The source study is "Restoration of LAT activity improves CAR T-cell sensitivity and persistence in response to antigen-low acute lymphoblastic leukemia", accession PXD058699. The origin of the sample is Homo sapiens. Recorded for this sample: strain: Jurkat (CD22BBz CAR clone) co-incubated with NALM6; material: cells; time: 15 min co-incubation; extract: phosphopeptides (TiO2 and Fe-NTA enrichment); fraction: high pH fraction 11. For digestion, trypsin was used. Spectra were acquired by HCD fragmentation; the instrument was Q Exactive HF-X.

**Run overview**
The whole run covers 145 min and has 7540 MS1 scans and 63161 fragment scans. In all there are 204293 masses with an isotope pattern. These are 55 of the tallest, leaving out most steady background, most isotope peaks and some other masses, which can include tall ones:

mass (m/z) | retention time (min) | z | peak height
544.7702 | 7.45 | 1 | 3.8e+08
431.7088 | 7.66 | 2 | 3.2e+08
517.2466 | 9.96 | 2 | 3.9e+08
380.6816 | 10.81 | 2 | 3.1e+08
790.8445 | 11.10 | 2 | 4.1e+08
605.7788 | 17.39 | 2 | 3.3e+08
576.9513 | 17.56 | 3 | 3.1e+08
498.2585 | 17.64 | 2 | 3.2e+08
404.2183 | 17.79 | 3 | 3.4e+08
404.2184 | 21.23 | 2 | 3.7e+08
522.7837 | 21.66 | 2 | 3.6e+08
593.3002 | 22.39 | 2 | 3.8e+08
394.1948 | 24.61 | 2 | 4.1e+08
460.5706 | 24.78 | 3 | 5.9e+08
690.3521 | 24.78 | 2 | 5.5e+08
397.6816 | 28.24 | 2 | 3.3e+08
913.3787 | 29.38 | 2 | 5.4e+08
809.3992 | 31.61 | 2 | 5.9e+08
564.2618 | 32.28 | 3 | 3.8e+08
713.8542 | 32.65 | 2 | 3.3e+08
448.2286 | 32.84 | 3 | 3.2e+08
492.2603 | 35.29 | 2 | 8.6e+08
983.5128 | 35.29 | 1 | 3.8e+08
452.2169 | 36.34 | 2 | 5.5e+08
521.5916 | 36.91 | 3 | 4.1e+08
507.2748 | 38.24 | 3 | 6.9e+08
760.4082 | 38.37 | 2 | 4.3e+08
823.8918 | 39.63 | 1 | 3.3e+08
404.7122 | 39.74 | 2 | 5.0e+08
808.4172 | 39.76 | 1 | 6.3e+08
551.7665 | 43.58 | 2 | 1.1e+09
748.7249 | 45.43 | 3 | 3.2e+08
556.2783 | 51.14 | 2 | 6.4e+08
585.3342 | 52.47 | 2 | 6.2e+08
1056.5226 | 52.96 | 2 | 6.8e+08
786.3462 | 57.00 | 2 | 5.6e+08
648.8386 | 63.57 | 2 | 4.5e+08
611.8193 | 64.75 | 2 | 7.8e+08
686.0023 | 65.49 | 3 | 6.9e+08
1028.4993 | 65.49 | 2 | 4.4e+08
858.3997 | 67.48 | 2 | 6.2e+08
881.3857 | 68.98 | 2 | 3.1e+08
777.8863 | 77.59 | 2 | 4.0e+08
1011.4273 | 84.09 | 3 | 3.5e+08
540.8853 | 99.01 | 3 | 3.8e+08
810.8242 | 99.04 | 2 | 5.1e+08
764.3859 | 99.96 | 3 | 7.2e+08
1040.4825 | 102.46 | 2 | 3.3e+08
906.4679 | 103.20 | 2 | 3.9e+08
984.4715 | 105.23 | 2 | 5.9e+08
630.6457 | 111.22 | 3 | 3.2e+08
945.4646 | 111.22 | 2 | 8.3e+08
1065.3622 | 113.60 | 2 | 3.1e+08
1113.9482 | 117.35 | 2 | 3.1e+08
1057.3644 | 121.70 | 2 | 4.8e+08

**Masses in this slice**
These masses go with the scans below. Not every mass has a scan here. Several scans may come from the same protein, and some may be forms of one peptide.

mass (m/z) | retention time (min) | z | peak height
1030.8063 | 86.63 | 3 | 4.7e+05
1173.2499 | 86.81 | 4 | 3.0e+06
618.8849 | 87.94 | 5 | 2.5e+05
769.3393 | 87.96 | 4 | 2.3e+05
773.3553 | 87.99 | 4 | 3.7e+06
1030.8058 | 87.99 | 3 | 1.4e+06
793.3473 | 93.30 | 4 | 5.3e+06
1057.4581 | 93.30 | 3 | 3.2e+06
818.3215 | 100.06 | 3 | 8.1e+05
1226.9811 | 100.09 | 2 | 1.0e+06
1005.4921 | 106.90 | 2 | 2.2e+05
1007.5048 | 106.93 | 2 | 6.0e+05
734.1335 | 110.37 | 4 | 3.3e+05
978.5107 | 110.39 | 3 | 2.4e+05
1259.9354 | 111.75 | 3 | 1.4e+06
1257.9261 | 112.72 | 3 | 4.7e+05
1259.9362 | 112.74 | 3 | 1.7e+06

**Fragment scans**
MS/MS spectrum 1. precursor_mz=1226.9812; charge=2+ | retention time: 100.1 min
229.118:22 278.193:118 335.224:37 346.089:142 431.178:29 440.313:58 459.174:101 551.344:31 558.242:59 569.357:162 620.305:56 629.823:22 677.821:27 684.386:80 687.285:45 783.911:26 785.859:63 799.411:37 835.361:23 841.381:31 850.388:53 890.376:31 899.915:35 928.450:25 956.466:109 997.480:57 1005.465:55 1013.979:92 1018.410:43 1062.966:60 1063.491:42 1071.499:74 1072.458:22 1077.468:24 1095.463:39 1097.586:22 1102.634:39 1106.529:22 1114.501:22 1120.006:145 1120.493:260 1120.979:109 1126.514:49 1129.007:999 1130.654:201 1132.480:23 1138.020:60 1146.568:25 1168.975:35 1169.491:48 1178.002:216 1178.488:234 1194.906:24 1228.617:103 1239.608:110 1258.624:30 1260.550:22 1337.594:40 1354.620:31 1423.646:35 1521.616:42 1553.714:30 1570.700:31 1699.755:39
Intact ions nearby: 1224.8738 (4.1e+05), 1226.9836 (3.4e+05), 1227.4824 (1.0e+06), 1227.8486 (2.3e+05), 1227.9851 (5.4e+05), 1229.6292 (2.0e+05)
Assignments: 278.193 is y2, 440.313 is y3, 569.357 is y4, 684.386 is y5, 799.411 is y6, 928.450 is y7, 1095.463 is y8, 346.089 is b3, 459.174 is b4, 558.242 is b5, 687.285 is b6, 551.344 is y4-18, 997.480 is y8-98, 1126.514 is y9-98, 1239.608 is y10-98, 620.305 is y10-98^2, 1354.620 is y11-98, 677.821 is y11-98^2, 1062.966 is y17-98^2, 1018.410 is b9-98, 431.178 is a4, 1178.002 is precursor-98^2
Plausible peptides:
1. DDDLVEFS[Phospho]DLES[Phospho]EDDER[Label:13C(6)]PR[Label:13C(6)] - confident
From: Chromodomain-helicase-DNA-binding protein 8 (CHD8, Q9HCK8)

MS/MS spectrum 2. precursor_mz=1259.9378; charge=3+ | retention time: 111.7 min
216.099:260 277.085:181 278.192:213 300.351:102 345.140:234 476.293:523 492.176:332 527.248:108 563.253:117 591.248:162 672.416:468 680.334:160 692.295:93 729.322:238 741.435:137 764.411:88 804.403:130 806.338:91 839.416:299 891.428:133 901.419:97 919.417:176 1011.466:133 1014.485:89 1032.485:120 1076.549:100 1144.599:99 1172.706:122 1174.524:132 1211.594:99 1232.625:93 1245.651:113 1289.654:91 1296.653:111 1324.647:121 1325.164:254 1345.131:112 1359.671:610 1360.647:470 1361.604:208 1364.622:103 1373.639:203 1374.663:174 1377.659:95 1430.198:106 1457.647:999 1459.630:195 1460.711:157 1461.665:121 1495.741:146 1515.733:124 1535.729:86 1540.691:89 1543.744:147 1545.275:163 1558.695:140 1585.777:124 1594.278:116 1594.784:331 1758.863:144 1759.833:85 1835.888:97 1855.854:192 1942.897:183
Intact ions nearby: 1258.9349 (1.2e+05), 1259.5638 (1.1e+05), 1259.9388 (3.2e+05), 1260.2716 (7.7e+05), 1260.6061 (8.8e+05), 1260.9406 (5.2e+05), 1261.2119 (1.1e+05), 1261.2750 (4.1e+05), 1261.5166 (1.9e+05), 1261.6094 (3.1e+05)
Assignments: 278.192 is y2, 476.293 is y4, 672.416 is y6, 839.416 is y7, 1011.466 is y9, 1174.524 is y10, 1457.647 is y13, 729.322 is y13^2, 1558.695 is y14, 1855.854 is y17, 1942.897 is y18, 1345.131 is y25^2, 1373.639 is y26^2, 1430.198 is y27^2, 1543.744 is y30^2, 1594.278 is y31^2, 216.099 is b2, 345.140 is b3, 492.176 is b4, 591.248 is b5, 692.295 is b6, 806.338 is b8, 919.417 is b9, 804.403 is b16^2, 1835.888 is b18, 741.435 is y7-98, 1076.549 is y10-98, 1359.671 is y13-98, 680.334 is y13-98^2, 1460.711 is y14-98, 1540.691 is y14-18, 1324.647 is y26-98^2, 1364.622 is y26-18^2, 1545.275 is y31-98^2, 1585.777 is y31-17^2, 527.248 is b5-64, 901.419 is b9-18, 1014.485 is b10-18, 1461.665 is b29-17^2, 563.253 is a5, 891.428 is a9, 277.085 is internal EM[Oxidation], 1594.784 is y31^2 M+1
Plausible peptides:
1. SQEM[Oxidation]VTGGILGPGNHLLDSPSLTPGEYGDS[Phospho]PVPTPR[Label:13C(6)] - confident
From: Chromodomain-helicase-DNA-binding protein 8 (CHD8, Q9HCK8)

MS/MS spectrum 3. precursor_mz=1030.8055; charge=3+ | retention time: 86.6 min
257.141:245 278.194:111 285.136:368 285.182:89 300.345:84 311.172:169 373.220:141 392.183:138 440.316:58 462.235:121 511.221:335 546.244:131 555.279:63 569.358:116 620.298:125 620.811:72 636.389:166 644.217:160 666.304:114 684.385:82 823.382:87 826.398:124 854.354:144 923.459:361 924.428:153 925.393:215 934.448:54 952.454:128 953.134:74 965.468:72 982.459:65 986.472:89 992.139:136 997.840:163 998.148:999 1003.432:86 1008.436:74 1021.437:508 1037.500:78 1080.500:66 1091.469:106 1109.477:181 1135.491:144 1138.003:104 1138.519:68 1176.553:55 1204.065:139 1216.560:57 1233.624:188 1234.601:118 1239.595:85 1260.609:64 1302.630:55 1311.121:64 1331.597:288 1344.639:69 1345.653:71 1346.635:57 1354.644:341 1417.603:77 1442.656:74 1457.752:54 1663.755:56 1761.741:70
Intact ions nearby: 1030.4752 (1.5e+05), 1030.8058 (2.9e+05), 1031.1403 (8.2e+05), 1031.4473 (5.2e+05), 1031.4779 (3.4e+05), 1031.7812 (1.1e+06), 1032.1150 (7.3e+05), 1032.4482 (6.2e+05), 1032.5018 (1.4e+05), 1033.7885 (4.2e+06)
Relative to scan 1, this peptide measures about 637.45 Da heavier. Shared peaks include that scan's y2, y3, y4 and y5.
Assignments: 278.194 is y2, 440.316 is y3, 569.358 is y4, 285.182 is y4^2, 684.385 is y5, 285.136 is b2, 1239.595 is y10-98, 1354.644 is y11-98, 965.468 is y16-98^2, 1080.500 is y18-98^2, 1204.065 is y20-98^2, 1260.609 is y21-98^2, 257.141 is a2, 998.148 is precursor-98^3
Plausible peptides:
1. HFSTLK[Label:2H(4)]DDDLVEFSDLES[Phospho]EDDER[Label:13C(6)]PR[Label:13C(6)] - possible
2. HFSTLK[Label:2H(4)]DDDLVEFS[Phospho]DLESEDDER[Label:13C(6)]PR[Label:13C(6)] - possible
The fragments leave the site open.
From: Chromodomain-helicase-DNA-binding protein 8 (CHD8, Q9HCK8)

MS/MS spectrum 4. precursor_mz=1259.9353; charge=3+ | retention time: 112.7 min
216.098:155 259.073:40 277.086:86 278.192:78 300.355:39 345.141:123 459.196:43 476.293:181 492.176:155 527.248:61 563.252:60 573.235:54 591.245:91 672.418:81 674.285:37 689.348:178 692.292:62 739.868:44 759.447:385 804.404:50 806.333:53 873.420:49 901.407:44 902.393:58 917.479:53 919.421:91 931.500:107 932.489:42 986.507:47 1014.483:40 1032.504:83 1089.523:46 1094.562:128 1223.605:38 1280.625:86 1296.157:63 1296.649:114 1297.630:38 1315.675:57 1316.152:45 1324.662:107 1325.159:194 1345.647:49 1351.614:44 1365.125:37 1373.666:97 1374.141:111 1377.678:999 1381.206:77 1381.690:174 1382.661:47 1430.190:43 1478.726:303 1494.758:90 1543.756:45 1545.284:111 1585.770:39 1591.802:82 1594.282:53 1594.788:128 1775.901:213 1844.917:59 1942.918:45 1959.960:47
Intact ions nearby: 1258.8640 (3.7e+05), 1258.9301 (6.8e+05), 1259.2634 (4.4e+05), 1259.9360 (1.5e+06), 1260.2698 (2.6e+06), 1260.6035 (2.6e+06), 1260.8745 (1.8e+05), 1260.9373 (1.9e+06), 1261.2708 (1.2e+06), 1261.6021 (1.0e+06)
Same precursor as scan 2. A modification may sit on another residue here, which would move the fragments between the two sites. Shared peaks include scan 2's y2, y4, y6, y18, y26^2, y27^2, y30^2 and y31^2.
Assignments: 278.192 is y2, 476.293 is y4, 672.418 is y6, 759.447 is y7, 931.500 is y9, 1094.562 is y10, 1223.605 is y11, 1280.625 is y12, 1377.678 is y13, 689.348 is y13^2, 1478.726 is y14, 739.868 is y14^2, 1591.802 is y15, 1775.901 is y17, 1942.918 is y18, 1373.666 is y26^2, 1430.190 is y27^2, 1543.756 is y30^2, 1594.282 is y31^2, 216.098 is b2, 345.141 is b3, 492.176 is b4, 591.245 is b5, 692.292 is b6, 806.333 is b8, 919.421 is b9, 1032.504 is b10, 1089.523 is b11, 804.404 is b16^2, 1844.917 is y18-98, 1959.960 is y19-98, 1296.157 is y25-98^2, 1324.662 is y26-98^2, 1365.125 is y26-17^2, 1381.206 is y27-98^2, 1494.758 is y30-98^2, 1545.284 is y31-98^2, 1585.770 is y31-17^2, 527.248 is b5-64, 573.235 is b5-18, 674.285 is b6-18, 901.407 is b9-18, 902.393 is b9-17, 1014.483 is b10-18, 563.252 is a5, 277.086 is internal EM[Oxidation], 1296.649 is y25-98^2 M+1, 1325.159 is y26-98^2 M+1, 1594.788 is y31^2 M+1
Plausible peptides:
1. SQEM[Oxidation]VTGGILGPGNHLLDS[Phospho]PSLTPGEYGDSPVPTPR[Label:13C(6)] - confident
From: Chromodomain-helicase-DNA-binding protein 8 (CHD8, Q9HCK8)

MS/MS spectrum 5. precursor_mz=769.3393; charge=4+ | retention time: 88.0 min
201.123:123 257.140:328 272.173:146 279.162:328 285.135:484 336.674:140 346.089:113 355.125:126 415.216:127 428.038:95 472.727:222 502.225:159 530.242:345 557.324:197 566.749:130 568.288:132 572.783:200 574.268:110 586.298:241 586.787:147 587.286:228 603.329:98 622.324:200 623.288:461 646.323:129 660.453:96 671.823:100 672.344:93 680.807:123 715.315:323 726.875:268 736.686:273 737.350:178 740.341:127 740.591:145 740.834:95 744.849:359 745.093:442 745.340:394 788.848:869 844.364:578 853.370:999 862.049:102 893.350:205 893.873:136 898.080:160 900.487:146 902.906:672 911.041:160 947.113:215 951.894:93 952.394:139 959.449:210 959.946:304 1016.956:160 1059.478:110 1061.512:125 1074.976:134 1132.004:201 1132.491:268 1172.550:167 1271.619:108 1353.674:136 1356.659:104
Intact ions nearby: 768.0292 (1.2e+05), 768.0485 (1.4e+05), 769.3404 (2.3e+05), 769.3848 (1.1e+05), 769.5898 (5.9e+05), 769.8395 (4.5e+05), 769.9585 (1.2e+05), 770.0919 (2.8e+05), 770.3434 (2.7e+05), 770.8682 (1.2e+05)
Assignments: 272.173 is y2, 557.324 is y4, 279.162 is y4^2, 672.344 is y5, 336.674 is y5^2, 502.225 is y8^2, 1132.491 is y9, 566.749 is y9^2, 623.288 is y10^2, 680.807 is y11^2, 951.894 is y15^2, 285.135 is b2, 586.298 is b5, 415.216 is b7^2, 472.727 is b8^2, 1059.478 is b9, 530.242 is b9^2, 1172.550 is b10, 586.787 is b10^2, 1271.619 is b11, 715.315 is y12-98^2, 788.848 is y13-98^2, 853.370 is y14-98^2, 893.350 is y14-18^2, 902.906 is y15-98^2, 959.449 is y16-98^2, 1016.956 is y17-98^2, 1132.004 is y19-98^2, 568.288 is b5-18, 257.140 is a2, 744.849 is precursor-98^4, 346.089 is internal DDD, 745.093 is precursor-98^4 M+1, 745.340 is precursor-98^4 M+2, 952.394 is y15^2 M+1, 959.946 is y16-98^2 M+1
Plausible peptides:
1. HFSTLKDDDLVEFS[Phospho]DLESEDDERPR - confident
From: Chromodomain-helicase-DNA-binding protein 8 (CHD8, Q9HCK8)

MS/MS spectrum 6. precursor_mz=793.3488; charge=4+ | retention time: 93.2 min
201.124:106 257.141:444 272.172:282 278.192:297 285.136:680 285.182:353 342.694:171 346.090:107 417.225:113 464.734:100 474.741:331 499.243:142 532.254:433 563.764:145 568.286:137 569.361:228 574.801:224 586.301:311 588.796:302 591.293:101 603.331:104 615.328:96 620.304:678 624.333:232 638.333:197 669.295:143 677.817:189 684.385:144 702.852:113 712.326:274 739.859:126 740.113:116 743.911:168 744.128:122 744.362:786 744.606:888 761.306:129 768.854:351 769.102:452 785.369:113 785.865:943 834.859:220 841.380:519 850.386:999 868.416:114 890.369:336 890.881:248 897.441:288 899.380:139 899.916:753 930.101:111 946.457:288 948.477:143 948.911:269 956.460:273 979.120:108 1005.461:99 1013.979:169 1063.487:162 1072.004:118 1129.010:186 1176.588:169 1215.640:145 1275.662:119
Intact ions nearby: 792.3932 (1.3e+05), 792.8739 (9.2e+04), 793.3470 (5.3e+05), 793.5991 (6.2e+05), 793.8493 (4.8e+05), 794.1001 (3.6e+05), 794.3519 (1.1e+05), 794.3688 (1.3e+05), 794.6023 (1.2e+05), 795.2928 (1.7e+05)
Relative to scan 1, the neutral mass is about 717.42 Da heavier. Shared peaks include that scan's y2, y4 and y5. Moved by the same mass: that scan's b4 to 1176.588 (b10 here), b5 to 1275.662 (b11 here).
Assignments: 278.192 is y2, 569.361 is y4, 285.182 is y4^2, 684.385 is y5, 342.694 is y5^2, 464.734 is y7^2, 669.295 is y10^2, 285.136 is b2, 586.301 is b5, 417.225 is b7^2, 948.477 is b8, 474.741 is b8^2, 532.254 is b9^2, 1176.588 is b10, 588.796 is b10^2, 1275.662 is b11, 638.333 is b11^2, 702.852 is b12^2, 499.243 is y8-98^2, 563.764 is y9-98^2, 620.304 is y10-98^2, 677.817 is y11-98^2, 834.859 is y13-98^2, 899.380 is y14-98^2, 948.911 is y15-98^2, 1005.461 is y16-98^2, 568.286 is b5-18, 868.416 is b15-98^2, 257.141 is a2, 768.854 is precursor-98^4, 346.090 is internal DDD, 769.102 is precursor-98^4 M+1
Plausible peptides:
1. HFSTLK[Label:2H(4)]DDDLVEFS[Phospho]DLES[Phospho]EDDER[Label:13C(6)]PR[Label:13C(6)] - confident
From: Chromodomain-helicase-DNA-binding protein 8 (CHD8, Q9HCK8)

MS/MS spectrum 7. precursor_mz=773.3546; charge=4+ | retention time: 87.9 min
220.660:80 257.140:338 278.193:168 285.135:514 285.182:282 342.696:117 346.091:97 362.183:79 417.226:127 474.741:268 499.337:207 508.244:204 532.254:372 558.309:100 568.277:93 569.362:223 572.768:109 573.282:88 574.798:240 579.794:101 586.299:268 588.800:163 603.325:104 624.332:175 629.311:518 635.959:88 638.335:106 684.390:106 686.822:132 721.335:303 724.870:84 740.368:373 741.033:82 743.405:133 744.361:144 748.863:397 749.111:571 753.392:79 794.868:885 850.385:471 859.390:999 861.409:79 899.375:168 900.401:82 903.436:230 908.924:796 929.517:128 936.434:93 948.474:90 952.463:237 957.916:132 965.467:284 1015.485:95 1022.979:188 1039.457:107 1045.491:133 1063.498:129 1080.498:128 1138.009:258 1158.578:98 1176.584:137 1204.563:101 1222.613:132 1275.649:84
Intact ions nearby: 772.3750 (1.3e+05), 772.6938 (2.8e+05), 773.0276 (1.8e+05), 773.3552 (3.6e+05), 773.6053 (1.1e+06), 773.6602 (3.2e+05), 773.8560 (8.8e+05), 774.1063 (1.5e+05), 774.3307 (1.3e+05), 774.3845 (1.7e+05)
Relative to scan 6, the neutral mass is about 79.98 Da lighter. Recurring here: scan 6's b10^2, b11, b11^2, y2, y4, y4^2, y5 and y5^2. Shifted by that mass, divided by the ion's charge: that scan's y10^2 to 629.311.
Assignments: 278.193 is y2, 220.660 is y3^2, 569.362 is y4, 285.182 is y4^2, 684.390 is y5, 342.696 is y5^2, 1015.485 is y8, 508.244 is y8^2, 572.768 is y9^2, 629.311 is y10^2, 686.822 is y11^2, 957.916 is y15^2, 285.135 is b2, 586.299 is b5, 417.226 is b7^2, 948.474 is b8, 474.741 is b8^2, 1063.498 is b9, 532.254 is b9^2, 1176.584 is b10, 588.800 is b10^2, 1275.649 is b11, 638.335 is b11^2, 721.335 is y12-98^2, 794.868 is y13-98^2, 859.390 is y14-98^2, 899.375 is y14-18^2, 908.924 is y15-98^2, 965.467 is y16-98^2, 1022.979 is y17-98^2, 1080.498 is y18-98^2, 1138.009 is y19-98^2, 1045.491 is b9-18, 1158.578 is b10-18, 579.794 is b10-18^2, 257.140 is a2, 748.863 is precursor-98^4, 346.091 is internal DDD, 749.111 is precursor-98^4 M+1
Plausible peptides:
1. HFSTLK[Label:2H(4)]DDDLVEFS[Phospho]DLESEDDER[Label:13C(6)]PR[Label:13C(6)] - confident
From: Chromodomain-helicase-DNA-binding protein 8 (CHD8, Q9HCK8)

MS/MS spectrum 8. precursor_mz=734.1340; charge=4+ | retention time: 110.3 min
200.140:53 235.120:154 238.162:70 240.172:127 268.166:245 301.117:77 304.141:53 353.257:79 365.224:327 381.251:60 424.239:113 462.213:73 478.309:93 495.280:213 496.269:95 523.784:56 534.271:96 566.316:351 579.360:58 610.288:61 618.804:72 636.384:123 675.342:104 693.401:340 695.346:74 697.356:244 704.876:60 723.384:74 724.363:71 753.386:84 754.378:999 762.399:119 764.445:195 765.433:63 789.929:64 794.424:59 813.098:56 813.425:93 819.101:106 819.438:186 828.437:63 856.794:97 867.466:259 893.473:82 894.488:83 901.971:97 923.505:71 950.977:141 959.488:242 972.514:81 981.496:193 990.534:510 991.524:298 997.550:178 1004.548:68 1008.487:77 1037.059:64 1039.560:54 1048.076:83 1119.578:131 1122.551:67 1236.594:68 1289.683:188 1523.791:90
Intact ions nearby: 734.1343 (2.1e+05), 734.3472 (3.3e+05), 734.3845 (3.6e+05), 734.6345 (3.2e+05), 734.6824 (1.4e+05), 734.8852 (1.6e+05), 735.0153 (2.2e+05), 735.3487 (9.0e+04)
Assignments: 365.224 is y3, 478.309 is y4, 579.360 is y5, 636.384 is y6, 693.401 is y7, 764.445 is y8, 893.473 is y9, 990.534 is y10, 1119.578 is y11, 1289.683 is y13, 1523.791 is y15, 762.399 is y15^2, 997.550 is y19^2, 1048.076 is y20^2, 959.488 is y27^3, 268.166 is b3, 381.251 is b4, 754.378 is b14^2, 972.514 is y10-18, 704.876 is y14-18^2, 753.386 is y15-18^2, 1039.560 is y20-17^2, 923.505 is b18-98^2, 240.172 is a3, 353.257 is a4, 235.120 is internal PH, 534.271 is internal PHGLE
Plausible peptides:
1. GPILGS[Phospho]PHTPLFLPHGLEPEAGGTLPSR[Label:13C(6)] - probable
2. GPILGSPHT[Phospho]PLFLPHGLEPEAGGTLPSR[Label:13C(6)] - unlikely
The fragments leave the site open.
From: Histone deacetylase 7 (HDAC7, Q8WUI4)

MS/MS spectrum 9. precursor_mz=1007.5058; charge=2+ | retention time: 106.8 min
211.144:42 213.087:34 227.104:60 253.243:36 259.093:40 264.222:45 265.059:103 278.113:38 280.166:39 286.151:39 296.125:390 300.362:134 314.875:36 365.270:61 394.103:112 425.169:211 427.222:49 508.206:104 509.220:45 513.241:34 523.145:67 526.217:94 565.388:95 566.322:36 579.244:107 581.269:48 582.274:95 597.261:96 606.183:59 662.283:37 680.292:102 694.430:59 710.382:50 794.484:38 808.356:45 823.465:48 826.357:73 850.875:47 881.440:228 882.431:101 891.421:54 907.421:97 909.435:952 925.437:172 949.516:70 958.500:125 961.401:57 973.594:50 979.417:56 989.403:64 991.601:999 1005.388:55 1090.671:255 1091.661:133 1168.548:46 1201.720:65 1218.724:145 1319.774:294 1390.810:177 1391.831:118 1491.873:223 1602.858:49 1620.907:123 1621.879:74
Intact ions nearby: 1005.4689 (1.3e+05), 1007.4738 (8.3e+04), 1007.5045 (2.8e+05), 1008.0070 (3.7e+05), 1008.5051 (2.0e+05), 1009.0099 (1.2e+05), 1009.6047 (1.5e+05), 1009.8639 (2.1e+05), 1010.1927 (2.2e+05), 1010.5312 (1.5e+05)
Assignments: 264.222 is y2, 365.270 is y3, 565.388 is y5, 694.430 is y6, 991.601 is y9, 1090.671 is y10, 1218.724 is y11, 1319.774 is y12, 1390.810 is y13, 1491.873 is y14, 1620.907 is y15, 265.059 is b2, 394.103 is b3, 523.145 is b4, 973.594 is y9-18, 296.125 is b3-98, 425.169 is b4-98, 526.217 is b5-98, 606.183 is b5-18, 597.261 is b6-98, 826.357 is b8-98, 925.437 is b9-98, 1005.388 is b9-18, 227.104 is internal PE, 259.093 is internal EE, 427.222 is internal PSLE
Plausible peptides:
1. S[Phospho]PEETATQVPSLESLTLK[Label:2H(4)] - confident
From: Chromodomain-helicase-DNA-binding protein 8 (CHD8, Q9HCK8)

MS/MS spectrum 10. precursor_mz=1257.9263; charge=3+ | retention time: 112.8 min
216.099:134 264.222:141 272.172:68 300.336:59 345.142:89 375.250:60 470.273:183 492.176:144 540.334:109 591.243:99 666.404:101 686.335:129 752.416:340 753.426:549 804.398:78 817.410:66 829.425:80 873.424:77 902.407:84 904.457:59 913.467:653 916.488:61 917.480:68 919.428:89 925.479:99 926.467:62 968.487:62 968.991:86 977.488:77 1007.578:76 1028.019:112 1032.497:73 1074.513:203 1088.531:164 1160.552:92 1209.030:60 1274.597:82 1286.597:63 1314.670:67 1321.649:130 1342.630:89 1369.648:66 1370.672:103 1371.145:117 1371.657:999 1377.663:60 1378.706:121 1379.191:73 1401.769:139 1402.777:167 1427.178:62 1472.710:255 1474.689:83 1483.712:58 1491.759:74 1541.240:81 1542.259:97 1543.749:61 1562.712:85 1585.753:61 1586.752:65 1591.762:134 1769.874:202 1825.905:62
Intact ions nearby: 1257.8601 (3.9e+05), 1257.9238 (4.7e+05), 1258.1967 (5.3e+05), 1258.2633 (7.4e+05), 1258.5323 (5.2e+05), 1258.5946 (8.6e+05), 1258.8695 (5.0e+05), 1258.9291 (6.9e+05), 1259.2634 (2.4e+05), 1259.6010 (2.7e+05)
Against scan 4, this peptide measures about 6.03 Da lighter. Recurring here: scan 4's b2, b3, b4, b5, b9, b10 and b16^2. Shifted by that mass: scan 4's y2 to 272.172, y4 to 470.273, y6 to 666.404, y7 to 753.426, y9 to 925.479.
Assignments: 272.172 is y2, 470.273 is y4, 666.404 is y6, 753.426 is y7, 925.479 is y9, 1088.531 is y10, 1274.597 is y12, 1371.657 is y13, 686.335 is y13^2, 1472.710 is y14, 1769.874 is y17, 1427.178 is y27^2, 1483.712 is y28^2, 216.099 is b2, 345.142 is b3, 492.176 is b4, 591.243 is b5, 919.428 is b9, 1032.497 is b10, 804.398 is b16^2, 1342.630 is b26^2, 1321.649 is y26-98^2, 1474.689 is y28-18^2, 1491.759 is y30-98^2, 1542.259 is y31-98^2, 902.407 is b9-17
Plausible peptides:
1. SQEM[Oxidation]VTGGILGPGNHLLDS[Phospho]PSLTPGEYGDSPVPTPR - probable
From: Chromodomain-helicase-DNA-binding protein 8 (CHD8, Q9HCK8)

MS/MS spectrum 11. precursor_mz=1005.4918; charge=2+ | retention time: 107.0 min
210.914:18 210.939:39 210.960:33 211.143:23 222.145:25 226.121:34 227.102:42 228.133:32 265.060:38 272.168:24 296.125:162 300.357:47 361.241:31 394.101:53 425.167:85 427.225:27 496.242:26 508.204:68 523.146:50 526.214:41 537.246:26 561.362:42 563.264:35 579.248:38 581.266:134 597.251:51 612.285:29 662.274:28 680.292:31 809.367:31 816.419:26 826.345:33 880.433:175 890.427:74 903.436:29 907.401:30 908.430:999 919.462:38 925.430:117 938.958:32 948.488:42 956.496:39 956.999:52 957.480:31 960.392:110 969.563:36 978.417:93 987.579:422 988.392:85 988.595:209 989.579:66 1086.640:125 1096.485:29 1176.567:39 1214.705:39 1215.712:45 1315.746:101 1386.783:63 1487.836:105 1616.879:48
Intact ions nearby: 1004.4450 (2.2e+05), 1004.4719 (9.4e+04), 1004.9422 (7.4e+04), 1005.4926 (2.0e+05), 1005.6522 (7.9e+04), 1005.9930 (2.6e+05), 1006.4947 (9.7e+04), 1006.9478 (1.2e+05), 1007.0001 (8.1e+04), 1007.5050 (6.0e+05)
Compared with scan 9, this peptide measures about 4.03 Da lighter. Shared peaks include scan 9's b2, b3 and b4. Moved by the same mass: scan 9's y3 to 361.241, y5 to 561.362, y9 to 987.579, y10 to 1086.640, y11 to 1214.705.
Assignments: 361.241 is y3, 561.362 is y5, 987.579 is y9, 1086.640 is y10, 1214.705 is y11, 1315.746 is y12, 1386.783 is y13, 1487.836 is y14, 1616.879 is y15, 265.060 is b2, 394.101 is b3, 523.146 is b4, 969.563 is y9-18, 296.125 is b3-98, 425.167 is b4-98, 526.214 is b5-98, 597.251 is b6-98, 826.345 is b8-98, 925.430 is b9-98, 956.496 is precursor-98^2, 956.999 is precursor-98^2 M+1, 1215.712 is y11 M+1
Plausible peptides:
1. S[Phospho]PEETATQVPSLESLTLK - confident
From: Chromodomain-helicase-DNA-binding protein 8 (CHD8, Q9HCK8)

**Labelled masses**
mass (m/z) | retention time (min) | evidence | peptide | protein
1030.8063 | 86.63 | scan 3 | HFSTLK[Label:2H(4)]DDDLVEFSDLES[Phospho]EDDER[Label:13C(6)]PR[Label:13C(6)] (site uncertain) | CHD8
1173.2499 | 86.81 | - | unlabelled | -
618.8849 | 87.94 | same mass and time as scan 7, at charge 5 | HFSTLK[Label:2H(4)]DDDLVEFS[Phospho]DLESEDDER[Label:13C(6)]PR[Label:13C(6)] | CHD8
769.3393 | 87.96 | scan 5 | HFSTLKDDDLVEFS[Phospho]DLESEDDERPR | CHD8
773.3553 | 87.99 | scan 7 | HFSTLK[Label:2H(4)]DDDLVEFS[Phospho]DLESEDDER[Label:13C(6)]PR[Label:13C(6)] | CHD8
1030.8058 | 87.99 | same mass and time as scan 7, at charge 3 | HFSTLK[Label:2H(4)]DDDLVEFS[Phospho]DLESEDDER[Label:13C(6)]PR[Label:13C(6)] | CHD8
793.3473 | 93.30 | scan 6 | HFSTLK[Label:2H(4)]DDDLVEFS[Phospho]DLES[Phospho]EDDER[Label:13C(6)]PR[Label:13C(6)] | CHD8
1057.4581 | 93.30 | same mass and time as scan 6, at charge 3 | HFSTLK[Label:2H(4)]DDDLVEFS[Phospho]DLES[Phospho]EDDER[Label:13C(6)]PR[Label:13C(6)] | CHD8
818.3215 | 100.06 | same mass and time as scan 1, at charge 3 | DDDLVEFS[Phospho]DLES[Phospho]EDDER[Label:13C(6)]PR[Label:13C(6)] | CHD8
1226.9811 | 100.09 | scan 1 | DDDLVEFS[Phospho]DLES[Phospho]EDDER[Label:13C(6)]PR[Label:13C(6)] | CHD8
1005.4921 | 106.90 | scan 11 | S[Phospho]PEETATQVPSLESLTLK | CHD8
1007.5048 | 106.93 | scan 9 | S[Phospho]PEETATQVPSLESLTLK[Label:2H(4)] | CHD8
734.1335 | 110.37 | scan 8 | GPILGS[Phospho]PHTPLFLPHGLEPEAGGTLPSR[Label:13C(6)] (site uncertain) | HDAC7
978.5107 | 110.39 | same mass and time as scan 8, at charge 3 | GPILGS[Phospho]PHTPLFLPHGLEPEAGGTLPSR[Label:13C(6)] (site uncertain) | HDAC7
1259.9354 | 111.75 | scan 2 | SQEM[Oxidation]VTGGILGPGNHLLDSPSLTPGEYGDS[Phospho]PVPTPR[Label:13C(6)] | CHD8
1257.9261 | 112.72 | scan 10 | SQEM[Oxidation]VTGGILGPGNHLLDS[Phospho]PSLTPGEYGDSPVPTPR | CHD8
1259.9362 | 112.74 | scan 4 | SQEM[Oxidation]VTGGILGPGNHLLDS[Phospho]PSLTPGEYGDSPVPTPR[Label:13C(6)] | CHD8

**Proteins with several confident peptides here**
- Scans 1, 2, 3, 4, 5, 6, 7, 9, 10 and 11: 4 peptides of Chromodomain-helicase-DNA-binding protein 8 (CHD8, Q9HCK8). These scans cover residues 1407-1431, 2008-2025 and 2182-2217 of its 2581 residues.